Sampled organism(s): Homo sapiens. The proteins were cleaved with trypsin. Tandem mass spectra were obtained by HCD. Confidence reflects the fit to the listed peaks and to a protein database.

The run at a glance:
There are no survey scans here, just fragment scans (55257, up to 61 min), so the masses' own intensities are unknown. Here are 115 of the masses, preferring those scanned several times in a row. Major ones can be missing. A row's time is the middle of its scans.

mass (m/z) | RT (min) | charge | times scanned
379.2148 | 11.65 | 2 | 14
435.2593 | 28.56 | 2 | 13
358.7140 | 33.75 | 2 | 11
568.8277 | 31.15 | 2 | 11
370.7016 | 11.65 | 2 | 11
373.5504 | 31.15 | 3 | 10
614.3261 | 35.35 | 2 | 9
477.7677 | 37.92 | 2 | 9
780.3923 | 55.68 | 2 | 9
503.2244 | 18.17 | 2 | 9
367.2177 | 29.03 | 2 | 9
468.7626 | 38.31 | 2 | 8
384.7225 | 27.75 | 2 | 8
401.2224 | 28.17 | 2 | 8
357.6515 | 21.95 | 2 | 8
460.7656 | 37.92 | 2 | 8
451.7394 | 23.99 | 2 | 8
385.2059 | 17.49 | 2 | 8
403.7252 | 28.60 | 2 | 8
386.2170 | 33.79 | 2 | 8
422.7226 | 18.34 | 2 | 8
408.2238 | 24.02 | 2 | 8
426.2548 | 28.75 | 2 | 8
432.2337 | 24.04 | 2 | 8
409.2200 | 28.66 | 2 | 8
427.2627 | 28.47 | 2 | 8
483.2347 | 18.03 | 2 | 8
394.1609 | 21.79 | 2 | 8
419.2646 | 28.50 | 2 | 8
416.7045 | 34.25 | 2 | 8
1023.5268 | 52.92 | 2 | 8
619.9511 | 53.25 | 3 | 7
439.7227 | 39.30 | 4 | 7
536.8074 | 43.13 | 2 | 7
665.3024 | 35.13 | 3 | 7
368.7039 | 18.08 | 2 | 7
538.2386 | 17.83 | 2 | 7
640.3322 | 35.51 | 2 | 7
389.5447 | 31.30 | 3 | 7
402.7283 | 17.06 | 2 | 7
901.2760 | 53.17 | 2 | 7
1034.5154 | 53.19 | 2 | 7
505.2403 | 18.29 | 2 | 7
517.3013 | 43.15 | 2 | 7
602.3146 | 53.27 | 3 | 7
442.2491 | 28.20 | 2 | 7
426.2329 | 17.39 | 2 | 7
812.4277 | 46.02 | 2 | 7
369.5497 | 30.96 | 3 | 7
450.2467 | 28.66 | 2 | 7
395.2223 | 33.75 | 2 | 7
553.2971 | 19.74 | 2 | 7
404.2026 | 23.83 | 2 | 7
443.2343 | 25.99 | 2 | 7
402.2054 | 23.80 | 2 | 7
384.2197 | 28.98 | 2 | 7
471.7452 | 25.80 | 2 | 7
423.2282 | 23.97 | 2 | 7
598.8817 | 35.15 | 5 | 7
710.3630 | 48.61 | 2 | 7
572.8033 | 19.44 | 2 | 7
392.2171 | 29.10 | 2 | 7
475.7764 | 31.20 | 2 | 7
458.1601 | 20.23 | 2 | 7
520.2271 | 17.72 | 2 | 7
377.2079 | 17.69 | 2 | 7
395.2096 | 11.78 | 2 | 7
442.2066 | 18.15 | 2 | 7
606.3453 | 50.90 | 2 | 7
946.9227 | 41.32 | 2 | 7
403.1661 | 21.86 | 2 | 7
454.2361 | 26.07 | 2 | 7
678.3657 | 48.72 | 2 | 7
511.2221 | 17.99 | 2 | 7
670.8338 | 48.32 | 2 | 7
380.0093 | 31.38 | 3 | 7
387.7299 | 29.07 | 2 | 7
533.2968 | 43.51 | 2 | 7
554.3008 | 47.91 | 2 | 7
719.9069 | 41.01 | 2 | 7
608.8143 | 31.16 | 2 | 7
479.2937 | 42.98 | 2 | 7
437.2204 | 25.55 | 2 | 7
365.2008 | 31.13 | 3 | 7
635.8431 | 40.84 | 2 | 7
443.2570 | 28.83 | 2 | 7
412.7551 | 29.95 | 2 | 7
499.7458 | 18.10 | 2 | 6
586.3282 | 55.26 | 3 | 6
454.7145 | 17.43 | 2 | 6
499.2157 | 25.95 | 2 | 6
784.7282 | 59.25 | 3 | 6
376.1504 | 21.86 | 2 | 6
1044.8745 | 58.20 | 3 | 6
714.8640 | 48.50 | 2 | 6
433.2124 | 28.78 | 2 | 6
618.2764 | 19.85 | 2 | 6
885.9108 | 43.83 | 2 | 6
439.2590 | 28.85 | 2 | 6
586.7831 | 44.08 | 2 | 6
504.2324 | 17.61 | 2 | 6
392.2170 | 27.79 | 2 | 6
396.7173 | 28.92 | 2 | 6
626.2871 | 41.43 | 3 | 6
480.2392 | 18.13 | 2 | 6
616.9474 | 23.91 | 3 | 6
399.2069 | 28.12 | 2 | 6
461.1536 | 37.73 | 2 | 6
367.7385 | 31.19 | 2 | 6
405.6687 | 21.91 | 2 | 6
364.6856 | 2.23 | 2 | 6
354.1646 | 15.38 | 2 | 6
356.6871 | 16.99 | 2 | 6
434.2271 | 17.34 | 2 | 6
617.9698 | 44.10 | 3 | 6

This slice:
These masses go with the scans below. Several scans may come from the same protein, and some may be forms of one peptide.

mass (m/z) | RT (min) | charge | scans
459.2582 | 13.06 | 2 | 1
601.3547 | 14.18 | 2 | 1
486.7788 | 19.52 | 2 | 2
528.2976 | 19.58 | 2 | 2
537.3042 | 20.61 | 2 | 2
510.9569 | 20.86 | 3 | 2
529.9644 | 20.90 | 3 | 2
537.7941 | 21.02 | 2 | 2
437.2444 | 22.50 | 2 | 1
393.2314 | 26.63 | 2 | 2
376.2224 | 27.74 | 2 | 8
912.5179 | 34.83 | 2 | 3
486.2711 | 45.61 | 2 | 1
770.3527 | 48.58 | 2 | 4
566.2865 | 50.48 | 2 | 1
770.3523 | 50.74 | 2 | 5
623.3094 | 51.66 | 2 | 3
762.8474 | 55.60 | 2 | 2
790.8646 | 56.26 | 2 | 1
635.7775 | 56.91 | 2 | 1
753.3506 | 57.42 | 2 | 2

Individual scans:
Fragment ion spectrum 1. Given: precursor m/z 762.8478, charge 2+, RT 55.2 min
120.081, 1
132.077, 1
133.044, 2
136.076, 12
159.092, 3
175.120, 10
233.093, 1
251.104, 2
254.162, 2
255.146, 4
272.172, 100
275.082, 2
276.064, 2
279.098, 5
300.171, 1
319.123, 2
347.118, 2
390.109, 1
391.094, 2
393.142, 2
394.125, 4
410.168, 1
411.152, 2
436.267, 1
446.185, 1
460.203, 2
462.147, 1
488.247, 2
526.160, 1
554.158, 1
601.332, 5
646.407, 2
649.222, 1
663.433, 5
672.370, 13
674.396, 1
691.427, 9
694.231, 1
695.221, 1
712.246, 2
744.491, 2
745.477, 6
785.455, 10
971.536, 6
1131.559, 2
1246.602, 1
Marked peaks:
175.120: y1 +R
272.172: y2 +P
488.247: y4 +TD
601.332: y5 +L
672.370: y6 +A
785.455: y7 +L
971.536: y8 +W
1131.559: y9 +C[Carbamidomethyl]
1246.602: y10 +N[Deamidated]
279.098: b2 +YD
394.125: b3 +N[Deamidated]
554.158: b4 +C[Carbamidomethyl]
254.162: y2-H2O
255.146: y2-NH3
251.104: a2
526.160: a4
276.064: int. N[Deamidated]C[Carbamidomethyl]
300.171: int. WL
319.123: int. C[Carbamidomethyl]W-CO
347.118: int. C[Carbamidomethyl]W
391.094: int. DN[Deamidated]C[Carbamidomethyl]
460.203: int. C[Carbamidomethyl]WL
462.147: int. N[Deamidated]C[Carbamidomethyl]W
133.044: imm. C(cam)
136.076: imm. Y
159.092: imm. W
Candidate: YDN[Deamidated]C[Carbamidomethyl]WLALTDPR
Match probability: 0.99
Could also be: nothing close
Protein: Phosphoenolpyruvate carboxykinase, cytosolic [GTP] (PCK1, P35558)

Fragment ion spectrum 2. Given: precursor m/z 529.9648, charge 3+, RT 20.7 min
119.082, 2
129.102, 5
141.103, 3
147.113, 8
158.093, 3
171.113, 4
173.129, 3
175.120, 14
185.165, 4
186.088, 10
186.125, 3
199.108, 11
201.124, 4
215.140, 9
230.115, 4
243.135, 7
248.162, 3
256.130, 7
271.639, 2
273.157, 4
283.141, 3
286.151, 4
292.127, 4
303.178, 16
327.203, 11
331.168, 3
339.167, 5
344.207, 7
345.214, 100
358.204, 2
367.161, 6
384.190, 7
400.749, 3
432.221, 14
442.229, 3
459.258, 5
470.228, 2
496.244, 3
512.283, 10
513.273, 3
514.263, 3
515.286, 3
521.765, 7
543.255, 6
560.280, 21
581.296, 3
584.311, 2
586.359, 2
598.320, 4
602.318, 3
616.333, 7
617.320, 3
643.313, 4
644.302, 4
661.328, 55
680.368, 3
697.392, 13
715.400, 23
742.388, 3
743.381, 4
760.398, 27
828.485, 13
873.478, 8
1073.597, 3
Marked peaks:
175.120: y1 +R
303.178: y2 +Q
432.221: y3 +E
560.280: y4 +Q
661.328: y5 +T
331.168: y5²⁺
760.398: y6 +V
873.478: y7 +I
1073.597: y9 +TV
243.135: b2 +IE
515.286: b4 +SK[Carbamidomethyl]
616.333: b5 +T
715.400: b6 +V
358.204: b6²⁺
828.485: b7 +I
158.093: y1-NH3
286.151: y2-NH3
543.255: y4-NH3
271.639: y4-H2O²⁺
643.313: y5-H2O
644.302: y5-NH3
742.388: y6-H2O
598.320: b5-H2O
697.392: b6-H2O
215.140: a2
173.129: int. TV-CO
201.124: int. TV
230.115: int. TQ
273.157: int. SK[Carbamidomethyl]
Candidate: IESK[Carbamidomethyl]TVIVTQEQR
Match probability: 0.60
Could also be: [Carbamidomethyl]-IESKTVIVTQEQR [0.10]
Localization is not certain.
Protein: Phosphoenolpyruvate carboxykinase, cytosolic [GTP] (PCK1, P35558), if the peptide is right

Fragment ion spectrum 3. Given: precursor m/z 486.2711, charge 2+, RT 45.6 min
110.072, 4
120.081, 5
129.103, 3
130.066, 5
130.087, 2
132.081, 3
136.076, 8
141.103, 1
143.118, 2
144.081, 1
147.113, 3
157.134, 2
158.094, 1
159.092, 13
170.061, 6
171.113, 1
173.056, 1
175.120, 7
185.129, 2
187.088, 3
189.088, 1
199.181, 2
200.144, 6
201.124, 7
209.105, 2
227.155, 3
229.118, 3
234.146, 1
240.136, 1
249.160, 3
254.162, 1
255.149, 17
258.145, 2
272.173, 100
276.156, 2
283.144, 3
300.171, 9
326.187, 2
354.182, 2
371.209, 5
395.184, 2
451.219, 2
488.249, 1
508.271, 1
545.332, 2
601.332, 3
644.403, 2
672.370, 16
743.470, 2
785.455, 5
Relative to scan 1, this peptide measures about 553.15 Da lighter. Recurring here: that scan's y1, y2, y4, y5, y6 and y7.
Marked peaks:
175.120: y1 +R
272.173: y2 +P
488.249: y4 +TD
601.332: y5 +L
672.370: y6 +A
785.455: y7 +L
300.171: b2 +WL
371.209: b3 +A
158.094: y1-NH3
254.162: y2-H2O
255.149: y2-NH3
157.134: int. LA-CO
185.129: int. LA
159.092: imm. W
Candidate: WLALTDPR
Match probability: 0.99
Could also be: nothing close
Protein: Phosphoenolpyruvate carboxykinase, cytosolic [GTP] (PCK1, P35558)

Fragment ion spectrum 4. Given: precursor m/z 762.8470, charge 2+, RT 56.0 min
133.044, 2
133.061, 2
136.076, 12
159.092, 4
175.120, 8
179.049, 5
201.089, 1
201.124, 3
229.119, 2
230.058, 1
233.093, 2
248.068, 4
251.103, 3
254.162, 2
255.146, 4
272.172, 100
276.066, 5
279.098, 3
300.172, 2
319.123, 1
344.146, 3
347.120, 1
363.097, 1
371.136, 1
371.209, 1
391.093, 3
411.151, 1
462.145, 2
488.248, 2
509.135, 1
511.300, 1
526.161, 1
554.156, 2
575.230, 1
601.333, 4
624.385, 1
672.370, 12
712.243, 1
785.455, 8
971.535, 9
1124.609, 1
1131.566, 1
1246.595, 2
The same precursor as scan 1. The peaks in common include that scan's y2, y4, y5, y6, y7, y8, y9 and y10.
Marked peaks:
175.120: y1 +R
272.172: y2 +P
488.248: y4 +TD
601.333: y5 +L
672.370: y6 +A
785.455: y7 +L
971.535: y8 +W
1131.566: y9 +C[Carbamidomethyl]
1246.595: y10 +N[Deamidated]
279.098: b2 +YD
554.156: b4 +N[Deamidated]C[Carbamidomethyl]
254.162: y2-H2O
255.146: y2-NH3
251.103: a2
526.161: a4
276.066: int. N[Deamidated]C[Carbamidomethyl]
300.172: int. WL
319.123: int. C[Carbamidomethyl]W-CO
347.120: int. C[Carbamidomethyl]W
371.209: int. WLA
391.093: int. DN[Deamidated]C[Carbamidomethyl]
462.145: int. N[Deamidated]C[Carbamidomethyl]W
575.230: int. N[Deamidated]C[Carbamidomethyl]WL
133.044: imm. C(cam)
136.076: imm. Y
159.092: imm. W
Candidate: YDN[Deamidated]C[Carbamidomethyl]WLALTDPR
Match probability: 0.99
Could also be: nothing close
Protein: Phosphoenolpyruvate carboxykinase, cytosolic [GTP] (PCK1, P35558)

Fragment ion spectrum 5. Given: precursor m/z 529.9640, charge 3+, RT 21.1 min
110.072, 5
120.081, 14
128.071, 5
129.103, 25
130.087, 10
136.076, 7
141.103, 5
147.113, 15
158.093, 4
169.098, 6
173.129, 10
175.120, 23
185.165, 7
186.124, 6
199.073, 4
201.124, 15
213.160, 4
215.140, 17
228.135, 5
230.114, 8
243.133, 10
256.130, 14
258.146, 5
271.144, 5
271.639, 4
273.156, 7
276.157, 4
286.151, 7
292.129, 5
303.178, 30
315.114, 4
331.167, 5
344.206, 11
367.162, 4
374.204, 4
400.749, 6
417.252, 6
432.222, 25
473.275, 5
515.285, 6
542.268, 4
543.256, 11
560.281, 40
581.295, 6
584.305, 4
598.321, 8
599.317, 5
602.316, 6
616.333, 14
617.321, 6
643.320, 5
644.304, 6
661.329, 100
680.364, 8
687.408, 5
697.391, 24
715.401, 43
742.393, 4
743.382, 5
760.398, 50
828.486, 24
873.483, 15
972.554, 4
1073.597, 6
Marked peaks:
175.120: y1 +R
303.178: y2 +Q
432.222: y3 +E
560.281: y4 +Q
661.329: y5 +T
331.167: y5²⁺
760.398: y6 +V
873.483: y7 +I
972.554: y8 +V
1073.597: y9 +T
243.133: b2 +IE
515.285: b4 +SK[Carbamidomethyl]
258.146: b4²⁺
616.333: b5 +T
715.401: b6 +V
828.486: b7 +I
158.093: y1-NH3
286.151: y2-NH3
542.268: y4-H2O
543.256: y4-NH3
271.639: y4-H2O²⁺
643.320: y5-H2O
644.304: y5-NH3
742.393: y6-H2O
598.321: b5-H2O
697.391: b6-H2O
215.140: a2
687.408: a6
173.129: int. TV-CO
185.165: int. VI-CO
201.124: int. TV
213.160: int. VI
230.114: int. TQ
273.156: int. SK[Carbamidomethyl]
374.204: int. SK[Carbamidomethyl]T
473.275: int. SK[Carbamidomethyl]TV
Candidate: IESK[Carbamidomethyl]TVIVTQEQR
Match probability: 0.55
Could also be: [Carbamidomethyl]-IESKTVIVTQEQR [0.15]
Localization is not certain.
Protein: Phosphoenolpyruvate carboxykinase, cytosolic [GTP] (PCK1, P35558), if the peptide is right

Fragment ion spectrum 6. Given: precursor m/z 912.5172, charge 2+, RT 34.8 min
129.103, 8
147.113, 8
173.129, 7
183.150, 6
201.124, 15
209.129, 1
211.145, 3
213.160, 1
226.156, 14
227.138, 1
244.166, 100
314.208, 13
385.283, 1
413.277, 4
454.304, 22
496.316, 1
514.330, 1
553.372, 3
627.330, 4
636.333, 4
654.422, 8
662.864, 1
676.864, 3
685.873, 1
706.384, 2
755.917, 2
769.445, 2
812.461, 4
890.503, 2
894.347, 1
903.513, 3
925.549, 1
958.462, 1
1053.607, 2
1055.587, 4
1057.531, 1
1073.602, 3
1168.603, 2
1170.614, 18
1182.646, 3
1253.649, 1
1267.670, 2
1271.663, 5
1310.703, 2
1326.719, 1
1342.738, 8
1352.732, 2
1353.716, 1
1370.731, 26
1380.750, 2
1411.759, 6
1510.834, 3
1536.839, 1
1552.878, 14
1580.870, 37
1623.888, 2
Marked peaks:
147.113: y1 +K
244.166: y2 +P
454.304: y4 +PI
553.372: y5 +V
654.422: y6 +T
769.445: y7 +D
925.549: y8 +R
1053.607: y9 +Q
1182.646: y10 +E
1310.703: y11 +Q
1411.759: y12 +T
706.384: y12²⁺
1510.834: y13 +V
755.917: y13²⁺
812.461: y14²⁺ +I
201.124: b2 +TV
314.208: b3 +I
413.277: b4 +V
514.330: b5 +T
1055.587: b9
1170.614: b10 +D
1271.663: b11 +T
636.333: b11²⁺
1370.731: b12 +V
685.873: b12²⁺
1580.870: b14 +PI
129.103: y1-H2O
226.156: y2-H2O
227.138: y2-NH3
496.316: b5-H2O
1253.649: b11-H2O
627.330: b11-H2O²⁺
1352.732: b12-H2O
1353.716: b12-NH3
676.864: b12-H2O²⁺
173.129: a2
385.283: a4
1342.738: a12
1552.878: a14
903.513: prec-H2O²⁺
183.150: int. PI-CO
211.145: int. PI
213.160: int. VI
Candidate: TVIVTQEQRDTVPIPK
Match probability: 0.99
Could also be: nothing close
Protein: Phosphoenolpyruvate carboxykinase, cytosolic [GTP] (PCK1, P35558)

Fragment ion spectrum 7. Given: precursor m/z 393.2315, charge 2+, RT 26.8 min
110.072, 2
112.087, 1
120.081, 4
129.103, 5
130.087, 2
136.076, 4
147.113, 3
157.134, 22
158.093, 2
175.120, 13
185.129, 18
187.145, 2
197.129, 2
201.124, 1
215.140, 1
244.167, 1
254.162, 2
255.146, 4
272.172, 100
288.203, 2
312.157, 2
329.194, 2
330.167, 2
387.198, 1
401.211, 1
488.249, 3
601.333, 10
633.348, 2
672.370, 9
Against scan 3, this peptide measures about 186.08 Da lighter. The peaks in common include that scan's y1, y2, y4, y5 and y6. Shifted by that mass: scan 3's b3 to 185.129 (b2 here).
Marked peaks:
175.120: y1 +R
272.172: y2 +P
387.198: y3 +D
488.249: y4 +T
601.333: y5 +L
672.370: y6 +A
185.129: b2 +LA
158.093: y1-NH3
254.162: y2-H2O
255.146: y2-NH3
157.134: a2
187.145: int. LT-CO
197.129: int. LT-H2O
215.140: int. LT
312.157: int. LTD-H2O
330.167: int. LTD
112.087: imm. R-NH3
Candidate: LALTDPR
Match probability: 0.99
Could also be: nothing close
Protein: Phosphoenolpyruvate carboxykinase, cytosolic [GTP] (PCK1, P35558)

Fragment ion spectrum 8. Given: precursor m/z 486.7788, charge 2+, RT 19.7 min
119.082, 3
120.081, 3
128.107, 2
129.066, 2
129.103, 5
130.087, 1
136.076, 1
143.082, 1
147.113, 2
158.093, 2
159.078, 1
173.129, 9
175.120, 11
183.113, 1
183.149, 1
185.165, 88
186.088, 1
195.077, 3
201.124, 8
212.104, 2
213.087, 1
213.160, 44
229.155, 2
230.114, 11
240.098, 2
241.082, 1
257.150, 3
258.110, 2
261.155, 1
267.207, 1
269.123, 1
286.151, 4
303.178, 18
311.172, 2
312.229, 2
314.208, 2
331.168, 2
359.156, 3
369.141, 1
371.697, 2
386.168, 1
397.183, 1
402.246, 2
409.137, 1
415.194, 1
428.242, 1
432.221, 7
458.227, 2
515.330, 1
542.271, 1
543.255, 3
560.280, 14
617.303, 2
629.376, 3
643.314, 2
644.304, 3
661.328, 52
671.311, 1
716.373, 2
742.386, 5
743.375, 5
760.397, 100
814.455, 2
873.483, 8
Marked peaks:
175.120: y1 +R
303.178: y2 +Q
432.221: y3 +E
560.280: y4 +Q
661.328: y5 +T
331.168: y5²⁺
760.397: y6 +V
873.483: y7 +I
213.160: b2 +VI
312.229: b3 +V
158.093: y1-NH3
286.151: y2-NH3
415.194: y3-NH3
542.271: y4-H2O
543.255: y4-NH3
643.314: y5-H2O
644.304: y5-NH3
742.386: y6-H2O
743.375: y6-NH3
371.697: y6-H2O²⁺
428.242: y7-H2O²⁺
185.165: a2
173.129: int. VT-CO
183.113: int. VT-H2O
201.124: int. VT
212.104: int. TQ-H2O
230.114: int. TQ
240.098: int. QE-H2O
258.110: int. QE
314.208: int. IVT
359.156: int. TQE
386.168: int. QEQ
458.227: int. VTQE
Candidate: VIVTQEQR
Match probability: 0.99
Could also be: nothing close
Protein: Phosphoenolpyruvate carboxykinase, cytosolic [GTP] (PCK1, P35558)

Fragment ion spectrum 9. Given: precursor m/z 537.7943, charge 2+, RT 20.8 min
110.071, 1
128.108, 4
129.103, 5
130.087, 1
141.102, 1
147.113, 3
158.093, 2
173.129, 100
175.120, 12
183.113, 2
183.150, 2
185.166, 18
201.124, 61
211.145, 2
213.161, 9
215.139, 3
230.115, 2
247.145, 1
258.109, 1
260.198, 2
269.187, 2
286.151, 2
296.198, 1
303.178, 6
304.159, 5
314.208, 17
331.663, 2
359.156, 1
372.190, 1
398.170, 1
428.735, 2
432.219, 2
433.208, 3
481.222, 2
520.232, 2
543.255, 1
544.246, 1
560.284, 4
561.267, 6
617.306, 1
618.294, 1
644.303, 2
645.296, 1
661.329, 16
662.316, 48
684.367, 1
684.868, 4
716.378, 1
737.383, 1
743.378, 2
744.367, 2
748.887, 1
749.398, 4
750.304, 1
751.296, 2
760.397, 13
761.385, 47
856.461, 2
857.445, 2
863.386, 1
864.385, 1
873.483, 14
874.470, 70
Relative to scan 8, the neutral mass is about 102.03 Da heavier. Shared peaks include scan 8's y1, y2 and y3. Moved by the same mass: that scan's y4 to 662.316 (y5 here).
Marked peaks:
175.120: y1 +R
303.178: y2 +Q
432.219: y3 +E
561.267: y4 +Q[Deamidated]
662.316: y5 +T
331.663: y5²⁺
761.385: y6 +V
874.470: y7 +I
201.124: b2 +TV
314.208: b3 +I
158.093: y1-NH3
286.151: y2-NH3
543.255: y4-H2O
544.246: y4-NH3
644.303: y5-H2O
645.296: y5-NH3
743.378: y6-H2O
744.367: y6-NH3
372.190: y6-H2O²⁺
856.461: y7-H2O
857.445: y7-NH3
428.735: y7-H2O²⁺
183.113: b2-H2O
296.198: b3-H2O
173.129: a2
185.166: int. VI-CO
213.161: int. VI
230.115: int. EQ-CO
258.109: int. EQ
Candidate: TVIVTQ[Deamidated]EQR
Match probability: 0.60
Could also be: TVIVTQEQ[Deamidated]R [0.35]
Localization is not certain.
Protein: Phosphoenolpyruvate carboxykinase, cytosolic [GTP] (PCK1, P35558)

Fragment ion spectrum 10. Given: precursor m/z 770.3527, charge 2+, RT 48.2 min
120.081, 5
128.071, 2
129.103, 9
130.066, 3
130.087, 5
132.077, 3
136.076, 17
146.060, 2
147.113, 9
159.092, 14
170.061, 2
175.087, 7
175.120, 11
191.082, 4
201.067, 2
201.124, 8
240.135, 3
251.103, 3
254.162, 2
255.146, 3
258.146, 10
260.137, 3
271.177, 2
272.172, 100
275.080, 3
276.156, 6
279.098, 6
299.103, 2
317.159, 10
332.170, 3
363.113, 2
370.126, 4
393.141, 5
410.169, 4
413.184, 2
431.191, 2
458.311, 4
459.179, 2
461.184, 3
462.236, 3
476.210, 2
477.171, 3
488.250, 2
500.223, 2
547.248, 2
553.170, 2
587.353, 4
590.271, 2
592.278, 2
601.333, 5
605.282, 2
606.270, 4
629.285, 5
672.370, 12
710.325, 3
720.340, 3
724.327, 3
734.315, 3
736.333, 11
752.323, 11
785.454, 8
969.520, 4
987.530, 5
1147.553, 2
Compared with scan 1, the neutral mass is about 15.01 Da heavier. Shared peaks include scan 1's b2, y1, y2, y4, y5, y6 and y7.
Marked peaks:
175.120: y1 +R
272.172: y2 +P
488.250: y4 +TD
601.333: y5 +L
672.370: y6 +A
785.454: y7 +L
987.530: y8 +W[Oxidation]
1147.553: y9 +C[Carbamidomethyl]
279.098: b2 +YD
393.141: b3 +N
553.170: b4 +C[Carbamidomethyl]
254.162: y2-H2O
255.146: y2-NH3
969.520: y8-H2O
251.103: a2
275.080: int. NC[Carbamidomethyl]
363.113: int. C[Carbamidomethyl]W[Oxidation]
136.076: imm. Y
159.092: imm. W
Candidate: YDNC[Carbamidomethyl]W[Oxidation]LALTDPR
Match probability: 0.90
Could also be: nothing close
Protein: Phosphoenolpyruvate carboxykinase, cytosolic [GTP] (PCK1, P35558)

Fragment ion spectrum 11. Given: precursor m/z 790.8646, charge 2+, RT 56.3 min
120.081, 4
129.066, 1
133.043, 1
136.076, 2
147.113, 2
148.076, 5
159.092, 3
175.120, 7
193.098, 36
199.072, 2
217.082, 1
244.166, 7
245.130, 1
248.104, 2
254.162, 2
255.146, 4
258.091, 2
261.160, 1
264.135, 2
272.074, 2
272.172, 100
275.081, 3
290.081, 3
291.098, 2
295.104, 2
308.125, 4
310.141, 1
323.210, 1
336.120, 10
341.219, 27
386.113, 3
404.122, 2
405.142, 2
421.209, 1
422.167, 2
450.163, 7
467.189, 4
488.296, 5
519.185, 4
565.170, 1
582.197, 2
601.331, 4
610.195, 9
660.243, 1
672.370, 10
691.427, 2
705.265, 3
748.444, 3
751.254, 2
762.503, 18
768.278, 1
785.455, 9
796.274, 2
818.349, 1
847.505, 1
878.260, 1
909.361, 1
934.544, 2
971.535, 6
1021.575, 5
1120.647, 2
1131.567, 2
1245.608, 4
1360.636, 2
Relative to scan 10, this peptide measures about 41.02 Da heavier. Recurring here: scan 10's y1, y2, y5, y6 and y7.
Marked peaks:
175.120: y1 +R
272.172: y2 +P
601.331: y5 +LTD
672.370: y6 +A
785.455: y7 +L
971.535: y8 +W
1131.567: y9 +C[Carbamidomethyl]
1245.608: y10 +N
1360.636: y11 +D
336.120: b2 +[Carbamidomethyl]-YD
450.163: b3 +N
610.195: b4 +C[Carbamidomethyl]
796.274: b5 +W
909.361: b6 +L
254.162: y2-H2O
255.146: y2-NH3
193.098: a1
308.125: a2
422.167: a3
582.197: a4
768.278: a5
199.072: int. TD-H2O
217.082: int. TD
275.081: int. NC[Carbamidomethyl]
133.043: imm. C(cam)
136.076: imm. Y
159.092: imm. W
Candidate: [Carbamidomethyl]-YDNC[Carbamidomethyl]WLALTDPR
Match probability: 0.90
Could also be: nothing close
Protein: Phosphoenolpyruvate carboxykinase, cytosolic [GTP] (PCK1, P35558)

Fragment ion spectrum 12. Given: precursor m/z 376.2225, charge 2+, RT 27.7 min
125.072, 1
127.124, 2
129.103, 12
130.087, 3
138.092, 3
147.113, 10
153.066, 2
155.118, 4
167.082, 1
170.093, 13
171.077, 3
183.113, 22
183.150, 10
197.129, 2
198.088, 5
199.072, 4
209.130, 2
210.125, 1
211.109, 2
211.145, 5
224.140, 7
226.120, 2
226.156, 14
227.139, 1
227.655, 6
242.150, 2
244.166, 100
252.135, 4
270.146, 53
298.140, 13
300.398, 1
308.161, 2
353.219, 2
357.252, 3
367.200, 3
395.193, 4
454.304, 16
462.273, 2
Marked peaks:
147.113: y1 +K
244.166: y2 +P
357.252: y3 +I
454.304: y4 +P
227.655: y4²⁺
199.072: b2 +D[Dehydrated]T
298.140: b3 +V
395.193: b4 +P
129.103: y1-H2O
130.087: y1-NH3
226.156: y2-H2O
227.139: y2-NH3
171.077: a2
270.146: a3
367.200: a4
183.150: int. PI-CO
197.129: int. VP
211.145: int. PI
Candidate: D[Dehydrated]TVPIPK
Match probability: 0.45
Could also be: DT[Dehydrated]VPIPK [0.40]
Localization is not certain.
Protein: Phosphoenolpyruvate carboxykinase, cytosolic [GTP] (PCK1, P35558)

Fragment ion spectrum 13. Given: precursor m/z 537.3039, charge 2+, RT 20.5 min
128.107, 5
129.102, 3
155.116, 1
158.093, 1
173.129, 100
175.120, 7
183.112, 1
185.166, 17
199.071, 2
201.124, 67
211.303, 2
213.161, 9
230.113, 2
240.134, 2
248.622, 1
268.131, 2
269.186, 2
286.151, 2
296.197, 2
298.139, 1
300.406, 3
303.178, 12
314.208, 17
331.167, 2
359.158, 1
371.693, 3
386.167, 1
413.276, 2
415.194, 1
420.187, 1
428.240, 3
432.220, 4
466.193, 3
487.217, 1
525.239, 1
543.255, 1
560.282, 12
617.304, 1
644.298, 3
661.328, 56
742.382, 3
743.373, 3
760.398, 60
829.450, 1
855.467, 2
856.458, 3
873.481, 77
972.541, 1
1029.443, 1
Compared with scan 8, the neutral mass is about 101.05 Da heavier. Shared peaks include that scan's y1, y2, y3, y4, y5, y5²⁺, y6 and y7. Moved by the same mass: scan 8's b2 to 314.208 (b3 here), b3 to 413.276 (b4 here).
Marked peaks:
175.120: y1 +R
303.178: y2 +Q
432.220: y3 +E
560.282: y4 +Q
661.328: y5 +T
331.167: y5²⁺
760.398: y6 +V
873.481: y7 +I
972.541: y8 +V
201.124: b2 +TV
314.208: b3 +I
413.276: b4 +V
158.093: y1-NH3
286.151: y2-NH3
415.194: y3-NH3
543.255: y4-NH3
644.298: y5-NH3
742.382: y6-H2O
743.373: y6-NH3
371.693: y6-H2O²⁺
855.467: y7-H2O
856.458: y7-NH3
428.240: y7-H2O²⁺
183.112: b2-H2O
296.197: b3-H2O
173.129: a2
185.166: int. VI-CO
213.161: int. VI
230.113: int. TQ
359.158: int. TQE
386.167: int. QEQ
487.217: int. TQEQ
Candidate: TVIVTQEQR
Match probability: 0.99
Could also be: nothing close
Protein: Phosphoenolpyruvate carboxykinase, cytosolic [GTP] (PCK1, P35558)

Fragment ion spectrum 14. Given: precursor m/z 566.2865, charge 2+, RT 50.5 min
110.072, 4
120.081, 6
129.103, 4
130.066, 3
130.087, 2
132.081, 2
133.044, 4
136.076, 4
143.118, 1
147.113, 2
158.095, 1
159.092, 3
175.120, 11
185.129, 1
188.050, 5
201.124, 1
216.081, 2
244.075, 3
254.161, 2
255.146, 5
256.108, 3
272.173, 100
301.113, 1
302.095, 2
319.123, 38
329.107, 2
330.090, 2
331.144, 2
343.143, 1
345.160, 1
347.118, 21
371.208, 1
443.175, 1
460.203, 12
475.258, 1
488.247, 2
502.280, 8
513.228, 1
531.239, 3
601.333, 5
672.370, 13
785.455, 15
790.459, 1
Relative to scan 3, the neutral mass is about 160.03 Da heavier. The peaks in common include scan 3's y1, y2, y4, y5, y6 and y7. Shifted by that mass: scan 3's b2 to 460.203 (b3 here), b3 to 531.239 (b4 here).
Marked peaks:
175.120: y1 +R
272.173: y2 +P
488.247: y4 +TD
601.333: y5 +L
672.370: y6 +A
785.455: y7 +L
347.118: b2 +C[Carbamidomethyl]W
460.203: b3 +L
531.239: b4 +A
158.095: y1-NH3
254.161: y2-H2O
255.146: y2-NH3
329.107: b2-H2O
513.228: b4-H2O
133.044: a1
319.123: a2
185.129: int. LA
371.208: int. WLA
159.092: imm. W
Candidate: C[Carbamidomethyl]WLALTDPR
Match probability: 0.99
Could also be: nothing close
Protein: Phosphoenolpyruvate carboxykinase, cytosolic [GTP] (PCK1, P35558)

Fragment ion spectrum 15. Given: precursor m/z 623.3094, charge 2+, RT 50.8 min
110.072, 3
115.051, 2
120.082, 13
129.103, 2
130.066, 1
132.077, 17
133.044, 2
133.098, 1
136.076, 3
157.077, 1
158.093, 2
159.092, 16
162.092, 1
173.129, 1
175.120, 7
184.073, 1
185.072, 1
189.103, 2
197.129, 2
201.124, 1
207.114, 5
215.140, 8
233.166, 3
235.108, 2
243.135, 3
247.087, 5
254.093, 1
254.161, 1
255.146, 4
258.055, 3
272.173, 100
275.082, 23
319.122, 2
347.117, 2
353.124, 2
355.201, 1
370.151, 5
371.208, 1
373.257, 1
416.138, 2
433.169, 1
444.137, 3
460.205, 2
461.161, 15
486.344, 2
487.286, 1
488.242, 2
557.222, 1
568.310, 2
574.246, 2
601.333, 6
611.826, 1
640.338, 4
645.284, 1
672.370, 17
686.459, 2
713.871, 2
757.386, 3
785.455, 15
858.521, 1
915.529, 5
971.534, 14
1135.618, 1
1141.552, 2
Compared with scan 14, the neutral mass is about 114.05 Da heavier. Shared peaks include scan 14's y1, y2, y5, y6 and y7. Shifted by that mass: scan 14's b2 to 461.161 (b3 here), b3 to 574.246 (b4 here), b4 to 645.284 (b5 here).
Marked peaks:
175.120: y1 +R
272.173: y2 +P
601.333: y5 +LTD
672.370: y6 +A
785.455: y7 +L
971.534: y8 +W
275.082: b2 +NC[Carbamidomethyl]
461.161: b3 +W
574.246: b4 +L
645.284: b5 +A
158.093: y1-NH3
254.161: y2-H2O
255.146: y2-NH3
258.055: b2-NH3
444.137: b3-NH3
557.222: b4-NH3
247.087: a2
433.169: a3
197.129: int. LT-H2O
215.140: int. LT
319.122: int. C[Carbamidomethyl]W-CO
347.117: int. C[Carbamidomethyl]W
371.208: int. WLA
460.205: int. C[Carbamidomethyl]WL
133.044: imm. C(cam)
159.092: imm. W
Candidate: NC[Carbamidomethyl]WLALTDPR
Match probability: 0.99
Could also be: nothing close
Protein: Phosphoenolpyruvate carboxykinase, cytosolic [GTP] (PCK1, P35558)

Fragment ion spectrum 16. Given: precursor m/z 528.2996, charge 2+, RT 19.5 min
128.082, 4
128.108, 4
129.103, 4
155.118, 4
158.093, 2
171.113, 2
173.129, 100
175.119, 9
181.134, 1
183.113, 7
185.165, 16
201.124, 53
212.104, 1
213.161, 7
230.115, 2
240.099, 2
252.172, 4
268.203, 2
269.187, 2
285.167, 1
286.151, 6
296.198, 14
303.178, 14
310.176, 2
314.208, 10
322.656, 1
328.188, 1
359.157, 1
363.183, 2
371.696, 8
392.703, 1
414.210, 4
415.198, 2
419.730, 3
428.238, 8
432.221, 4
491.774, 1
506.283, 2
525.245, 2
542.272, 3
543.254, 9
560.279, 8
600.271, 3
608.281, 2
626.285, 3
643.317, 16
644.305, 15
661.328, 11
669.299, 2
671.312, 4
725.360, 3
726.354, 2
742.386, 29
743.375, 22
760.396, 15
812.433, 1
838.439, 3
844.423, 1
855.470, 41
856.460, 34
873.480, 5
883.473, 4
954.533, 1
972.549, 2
Marked peaks: -
Candidate: no confident match

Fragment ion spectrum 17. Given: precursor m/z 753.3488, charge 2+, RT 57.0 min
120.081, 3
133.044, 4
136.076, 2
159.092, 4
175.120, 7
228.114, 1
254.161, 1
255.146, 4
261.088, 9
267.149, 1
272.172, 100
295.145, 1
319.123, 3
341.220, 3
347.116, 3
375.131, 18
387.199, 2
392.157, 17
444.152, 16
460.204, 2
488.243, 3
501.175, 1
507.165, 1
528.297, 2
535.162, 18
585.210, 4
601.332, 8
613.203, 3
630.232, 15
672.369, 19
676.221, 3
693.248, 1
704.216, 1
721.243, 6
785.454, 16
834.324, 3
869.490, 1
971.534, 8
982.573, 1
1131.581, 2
Compared with scan 11, the neutral mass is about 75.03 Da lighter. The peaks in common include that scan's y1, y2, y5, y6, y7 and y8. Shifted by that mass: that scan's b2 to 261.088, b3 to 375.131, b4 to 535.162, b5 to 721.243, b6 to 834.324.
Marked peaks:
175.120: y1 +R
272.172: y2 +P
387.199: y3 +D
488.243: y4 +T
601.332: y5 +L
672.369: y6 +A
785.454: y7 +L
971.534: y8 +W
261.088: b2 +YD[Dehydrated]
375.131: b3 +N
535.162: b4 +C[Carbamidomethyl]
721.243: b5 +W
834.324: b6 +L
254.161: y2-H2O
255.146: y2-NH3
704.216: b5-NH3
507.165: a4
693.248: a5
319.123: int. C[Carbamidomethyl]W-CO
347.116: int. C[Carbamidomethyl]W
460.204: int. C[Carbamidomethyl]WL
133.044: imm. C(cam)
136.076: imm. Y
159.092: imm. W
Candidate: YD[Dehydrated]NC[Carbamidomethyl]WLALTDPR
Match probability: 0.85
Could also be: nothing close
Protein: Phosphoenolpyruvate carboxykinase, cytosolic [GTP] (PCK1, P35558)

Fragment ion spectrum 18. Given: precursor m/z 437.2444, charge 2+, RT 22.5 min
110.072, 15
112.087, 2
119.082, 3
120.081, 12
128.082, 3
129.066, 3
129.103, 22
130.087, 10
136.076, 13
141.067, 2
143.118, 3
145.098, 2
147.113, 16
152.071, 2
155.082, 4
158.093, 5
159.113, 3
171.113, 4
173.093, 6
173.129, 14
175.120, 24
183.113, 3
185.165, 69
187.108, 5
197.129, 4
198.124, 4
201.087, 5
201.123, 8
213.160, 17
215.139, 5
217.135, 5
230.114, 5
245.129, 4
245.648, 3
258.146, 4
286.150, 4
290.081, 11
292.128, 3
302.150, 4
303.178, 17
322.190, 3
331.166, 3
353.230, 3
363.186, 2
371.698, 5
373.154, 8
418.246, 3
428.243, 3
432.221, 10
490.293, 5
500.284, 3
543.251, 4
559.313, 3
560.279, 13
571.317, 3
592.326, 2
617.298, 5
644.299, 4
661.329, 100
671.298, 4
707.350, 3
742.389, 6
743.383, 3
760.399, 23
Relative to scan 8, the neutral mass is about 99.07 Da lighter. Shared peaks include that scan's y1, y2, y3, y4, y5, y5²⁺ and y6. Moved by the same mass: scan 8's b3 to 213.160 (b2 here).
Marked peaks:
175.120: y1 +R
303.178: y2 +Q
432.221: y3 +E
560.279: y4 +Q
661.329: y5 +T
331.166: y5²⁺
760.399: y6 +V
213.160: b2 +IV
571.317: b5 +TQE
158.093: y1-NH3
286.150: y2-NH3
543.251: y4-NH3
644.299: y5-NH3
742.389: y6-H2O
371.698: y6-H2O²⁺
185.165: a2
428.243: prec-H2O²⁺
173.129: int. VT-CO
183.113: int. VT-H2O
201.123: int. VT
230.114: int. TQ
112.087: imm. R-NH3
Candidate: IVTQEQR
Match probability: 0.99
Could also be: nothing close
Protein: Phosphoenolpyruvate carboxykinase, cytosolic [GTP] (PCK1, P35558)

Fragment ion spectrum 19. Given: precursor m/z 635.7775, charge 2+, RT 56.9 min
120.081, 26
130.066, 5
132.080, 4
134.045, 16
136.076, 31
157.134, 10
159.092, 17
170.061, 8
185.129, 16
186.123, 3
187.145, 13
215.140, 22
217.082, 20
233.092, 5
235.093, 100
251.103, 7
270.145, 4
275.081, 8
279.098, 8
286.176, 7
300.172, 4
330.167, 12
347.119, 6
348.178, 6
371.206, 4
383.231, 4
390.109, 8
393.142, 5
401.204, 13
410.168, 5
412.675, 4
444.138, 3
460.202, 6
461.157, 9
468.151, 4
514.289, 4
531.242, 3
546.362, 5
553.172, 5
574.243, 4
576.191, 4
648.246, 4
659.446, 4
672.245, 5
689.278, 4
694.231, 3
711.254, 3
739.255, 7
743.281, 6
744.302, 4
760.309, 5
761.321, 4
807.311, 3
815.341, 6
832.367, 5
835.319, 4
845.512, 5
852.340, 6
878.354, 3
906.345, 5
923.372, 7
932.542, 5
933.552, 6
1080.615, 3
Relative to scan 10, this peptide measures about 269.15 Da lighter. The peaks in common include scan 10's b2, b3 and b4.
Marked peaks:
134.045: y1 +D
235.093: y2 +T
348.178: y3 +L
279.098: b2 +YD
393.142: b3 +N
553.172: b4 +C[Carbamidomethyl]
739.255: b5 +W
852.340: b6 +L
923.372: b7 +A
217.082: y2-H2O
330.167: y3-H2O
401.204: y4-H2O
514.289: y5-H2O
835.319: b6-NH3
906.345: b7-NH3
251.103: a2
711.254: a5
157.134: int. LA-CO
185.129: int. LA
187.145: int. LT-CO
215.140: int. LT
275.081: int. NC[Carbamidomethyl]
286.176: int. ALT
300.172: int. WL
347.119: int. C[Carbamidomethyl]W
371.206: int. WLA
390.109: int. DNC[Carbamidomethyl]
460.202: int. C[Carbamidomethyl]WL
531.242: int. C[Carbamidomethyl]WLA
574.243: int. NC[Carbamidomethyl]WL
576.191: int. DNC[Carbamidomethyl]W
136.076: imm. Y
159.092: imm. W
Candidate: YDNC[Carbamidomethyl]WLALTD
Match probability: 0.99
Could also be: nothing close
Protein: Phosphoenolpyruvate carboxykinase, cytosolic [GTP] (PCK1, P35558)

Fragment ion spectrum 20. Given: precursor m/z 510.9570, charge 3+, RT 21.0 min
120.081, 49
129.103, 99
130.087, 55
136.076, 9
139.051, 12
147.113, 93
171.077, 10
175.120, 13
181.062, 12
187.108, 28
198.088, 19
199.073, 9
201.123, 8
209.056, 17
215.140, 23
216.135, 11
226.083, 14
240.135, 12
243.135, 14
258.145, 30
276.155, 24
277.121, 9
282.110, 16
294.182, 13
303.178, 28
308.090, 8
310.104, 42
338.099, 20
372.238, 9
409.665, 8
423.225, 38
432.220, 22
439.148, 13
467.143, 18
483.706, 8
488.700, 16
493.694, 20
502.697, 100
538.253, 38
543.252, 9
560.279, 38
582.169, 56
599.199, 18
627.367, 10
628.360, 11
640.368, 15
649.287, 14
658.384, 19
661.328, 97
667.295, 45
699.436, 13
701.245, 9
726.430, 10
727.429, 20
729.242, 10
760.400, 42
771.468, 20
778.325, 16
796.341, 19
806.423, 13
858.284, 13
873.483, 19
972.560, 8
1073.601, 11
Compared with scan 13, this peptide measures about 457.26 Da heavier. Recurring here: that scan's y1, y2, y3, y4, y5, y6, y7 and y8. Moved by the same mass: that scan's b2 to 658.384 (b6 here), b3 to 771.468 (b7 here).
Marked peaks:
175.120: y1 +R
303.178: y2 +Q
432.220: y3 +E
560.279: y4 +Q
661.328: y5 +T
760.400: y6 +V
873.483: y7 +I
972.560: y8 +V
1073.601: y9 +T
243.135: b2 +IE
658.384: b6
771.468: b7 +I
543.252: y4-NH3
640.368: b6-H2O
215.140: a2
Candidate: IESKTVIVTQEQR
Match probability: 0.99
Could also be: nothing close
Protein: Phosphoenolpyruvate carboxykinase, cytosolic [GTP] (PCK1, P35558)

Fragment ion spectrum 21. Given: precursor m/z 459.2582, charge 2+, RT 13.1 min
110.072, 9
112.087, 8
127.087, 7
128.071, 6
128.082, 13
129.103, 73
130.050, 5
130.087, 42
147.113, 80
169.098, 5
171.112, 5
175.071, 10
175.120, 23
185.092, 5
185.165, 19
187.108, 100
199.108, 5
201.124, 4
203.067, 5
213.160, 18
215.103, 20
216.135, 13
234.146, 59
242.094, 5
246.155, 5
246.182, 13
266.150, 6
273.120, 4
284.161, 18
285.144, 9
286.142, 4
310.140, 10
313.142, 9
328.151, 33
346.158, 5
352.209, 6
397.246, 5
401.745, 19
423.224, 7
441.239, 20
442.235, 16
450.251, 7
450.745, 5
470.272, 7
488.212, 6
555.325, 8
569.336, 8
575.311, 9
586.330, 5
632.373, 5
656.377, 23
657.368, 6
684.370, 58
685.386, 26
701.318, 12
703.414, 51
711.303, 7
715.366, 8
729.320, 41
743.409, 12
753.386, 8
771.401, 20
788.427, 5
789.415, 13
Marked peaks:
147.113: y1 +K
234.146: y2 +S
632.373: y5 +RIE
703.414: y6 +A
352.209: y6²⁺
401.745: y7²⁺ +V
215.103: b2 +DV
286.142: b3 +A
555.325: b5 +RI
684.370: b6 +E
771.401: b7 +S
129.103: y1-H2O
130.087: y1-NH3
216.135: y2-H2O
346.158: y3-NH3
753.386: b7-H2O
187.108: a2
656.377: a6
743.409: a7
450.251: prec-H2O²⁺
450.745: prec-NH3²⁺
171.112: int. VA
470.272: int. ARIE
112.087: imm. R-NH3
Candidate: DVARIESK
Match probability: 0.99
Could also be: nothing close
Protein: Phosphoenolpyruvate carboxykinase, cytosolic [GTP] (PCK1, P35558)

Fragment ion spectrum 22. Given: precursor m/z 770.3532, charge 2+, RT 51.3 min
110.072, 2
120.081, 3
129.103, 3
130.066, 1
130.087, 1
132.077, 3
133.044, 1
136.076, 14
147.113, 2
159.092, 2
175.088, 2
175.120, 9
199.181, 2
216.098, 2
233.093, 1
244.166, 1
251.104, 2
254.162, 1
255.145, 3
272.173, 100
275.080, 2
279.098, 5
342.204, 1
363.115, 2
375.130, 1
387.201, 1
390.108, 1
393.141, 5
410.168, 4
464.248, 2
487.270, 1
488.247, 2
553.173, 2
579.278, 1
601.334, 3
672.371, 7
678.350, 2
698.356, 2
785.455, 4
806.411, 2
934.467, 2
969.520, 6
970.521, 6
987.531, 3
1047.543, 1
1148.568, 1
Same precursor as scan 10, but 3 min later. The peaks in common include scan 10's b4, y1, y2, y4, y5, y6, y7 and y8.
Marked peaks:
175.120: y1 +R
272.173: y2 +P
387.201: y3 +D
488.247: y4 +T
601.334: y5 +L
672.371: y6 +A
785.455: y7 +L
987.531: y8 +W[Oxidation]
279.098: b2 +YD
393.141: b3 +N
553.173: b4 +C[Carbamidomethyl]
254.162: y2-H2O
255.145: y2-NH3
969.520: y8-H2O
375.130: b3-H2O
251.104: a2
275.080: int. NC[Carbamidomethyl]
363.115: int. C[Carbamidomethyl]W[Oxidation]
390.108: int. DNC[Carbamidomethyl]
133.044: imm. C(cam)
136.076: imm. Y
159.092: imm. W
970.521: y8-H2O iso1
Candidate: YDNC[Carbamidomethyl]W[Oxidation]LALTDPR
Match probability: 0.90
Could also be: nothing close
Protein: Phosphoenolpyruvate carboxykinase, cytosolic [GTP] (PCK1, P35558)

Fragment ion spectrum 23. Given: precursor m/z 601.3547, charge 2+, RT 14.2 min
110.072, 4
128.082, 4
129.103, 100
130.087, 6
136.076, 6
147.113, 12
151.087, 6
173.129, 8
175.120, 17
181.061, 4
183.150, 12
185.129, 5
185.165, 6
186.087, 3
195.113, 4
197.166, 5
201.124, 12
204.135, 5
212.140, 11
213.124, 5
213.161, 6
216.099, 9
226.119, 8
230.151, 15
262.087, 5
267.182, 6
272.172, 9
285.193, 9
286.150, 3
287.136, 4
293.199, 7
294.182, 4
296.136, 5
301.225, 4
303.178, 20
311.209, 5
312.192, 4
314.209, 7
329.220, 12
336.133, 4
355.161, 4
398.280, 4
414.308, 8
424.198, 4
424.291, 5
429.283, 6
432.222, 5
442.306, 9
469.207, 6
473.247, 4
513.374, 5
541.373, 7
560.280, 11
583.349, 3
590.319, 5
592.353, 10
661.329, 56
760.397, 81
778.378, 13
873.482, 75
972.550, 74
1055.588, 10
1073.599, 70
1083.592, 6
Against scan 13, the neutral mass is about 128.10 Da heavier. The peaks in common include that scan's y1, y2, y3, y4, y5, y6, y7 and y8. Moved by the same mass: scan 13's b2 to 329.220 (b3 here), b3 to 442.306 (b4 here), b4 to 541.373 (b5 here).
Marked peaks:
175.120: y1 +R
303.178: y2 +Q
432.222: y3 +E
560.280: y4 +Q
661.329: y5 +T
760.397: y6 +V
873.482: y7 +I
972.550: y8 +V
1073.599: y9 +T
230.151: b2 +KT
329.220: b3 +V
442.306: b4 +I
541.373: b5 +V
286.150: y2-NH3
1055.588: y9-H2O
212.140: b2-H2O
213.124: b2-NH3
311.209: b3-H2O
312.192: b3-NH3
424.291: b4-H2O
301.225: a3
414.308: a4
513.374: a5
173.129: int. TV-CO
185.165: int. VI-CO
201.124: int. TV
213.161: int. VI
314.209: int. TVI
Candidate: KTVIVTQEQR
Match probability: 0.90
Could also be: nothing close
Protein: Phosphoenolpyruvate carboxykinase, cytosolic [GTP] (PCK1, P35558)

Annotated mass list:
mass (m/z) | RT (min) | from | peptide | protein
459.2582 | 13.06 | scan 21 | DVARIESK | PCK1
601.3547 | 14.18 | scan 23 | KTVIVTQEQR | PCK1
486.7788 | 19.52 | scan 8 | VIVTQEQR | PCK1
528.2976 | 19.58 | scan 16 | not assigned | -
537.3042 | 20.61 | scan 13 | TVIVTQEQR | PCK1
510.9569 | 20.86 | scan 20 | IESKTVIVTQEQR | PCK1
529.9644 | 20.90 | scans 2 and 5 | IESK[Carbamidomethyl]TVIVTQEQR (uncertain) | PCK1, if the peptide is right
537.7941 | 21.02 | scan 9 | TVIVTQ[Deamidated]EQR (site uncertain) | PCK1
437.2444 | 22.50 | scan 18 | IVTQEQR | PCK1
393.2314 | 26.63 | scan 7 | LALTDPR | PCK1
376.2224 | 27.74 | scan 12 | D[Dehydrated]TVPIPK (site uncertain) | PCK1
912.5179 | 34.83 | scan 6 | TVIVTQEQRDTVPIPK | PCK1
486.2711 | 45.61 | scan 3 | WLALTDPR | PCK1
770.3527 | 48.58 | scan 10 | YDNC[Carbamidomethyl]W[Oxidation]LALTDPR | PCK1
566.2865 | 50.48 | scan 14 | C[Carbamidomethyl]WLALTDPR | PCK1
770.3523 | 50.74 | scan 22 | YDNC[Carbamidomethyl]W[Oxidation]LALTDPR | PCK1
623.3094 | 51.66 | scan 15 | NC[Carbamidomethyl]WLALTDPR | PCK1
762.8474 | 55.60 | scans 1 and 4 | YDN[Deamidated]C[Carbamidomethyl]WLALTDPR | PCK1
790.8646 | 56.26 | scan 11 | [Carbamidomethyl]-YDNC[Carbamidomethyl]WLALTDPR | PCK1
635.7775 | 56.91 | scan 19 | YDNC[Carbamidomethyl]WLALTD | PCK1
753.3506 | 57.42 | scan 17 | YD[Dehydrated]NC[Carbamidomethyl]WLALTDPR | PCK1

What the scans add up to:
- Scans 1, 3, 4, 6, 7, 8, 9, 10, 11, 12, 13, 14, 15, 17, 18, 19, 20, 21, 22 and 23: 14 peptides of Phosphoenolpyruvate carboxykinase, cytosolic [GTP] (PCK1, P35558). These scans cover residues 72-107 of its 622 residues. Scans 2 and 5 may belong here too.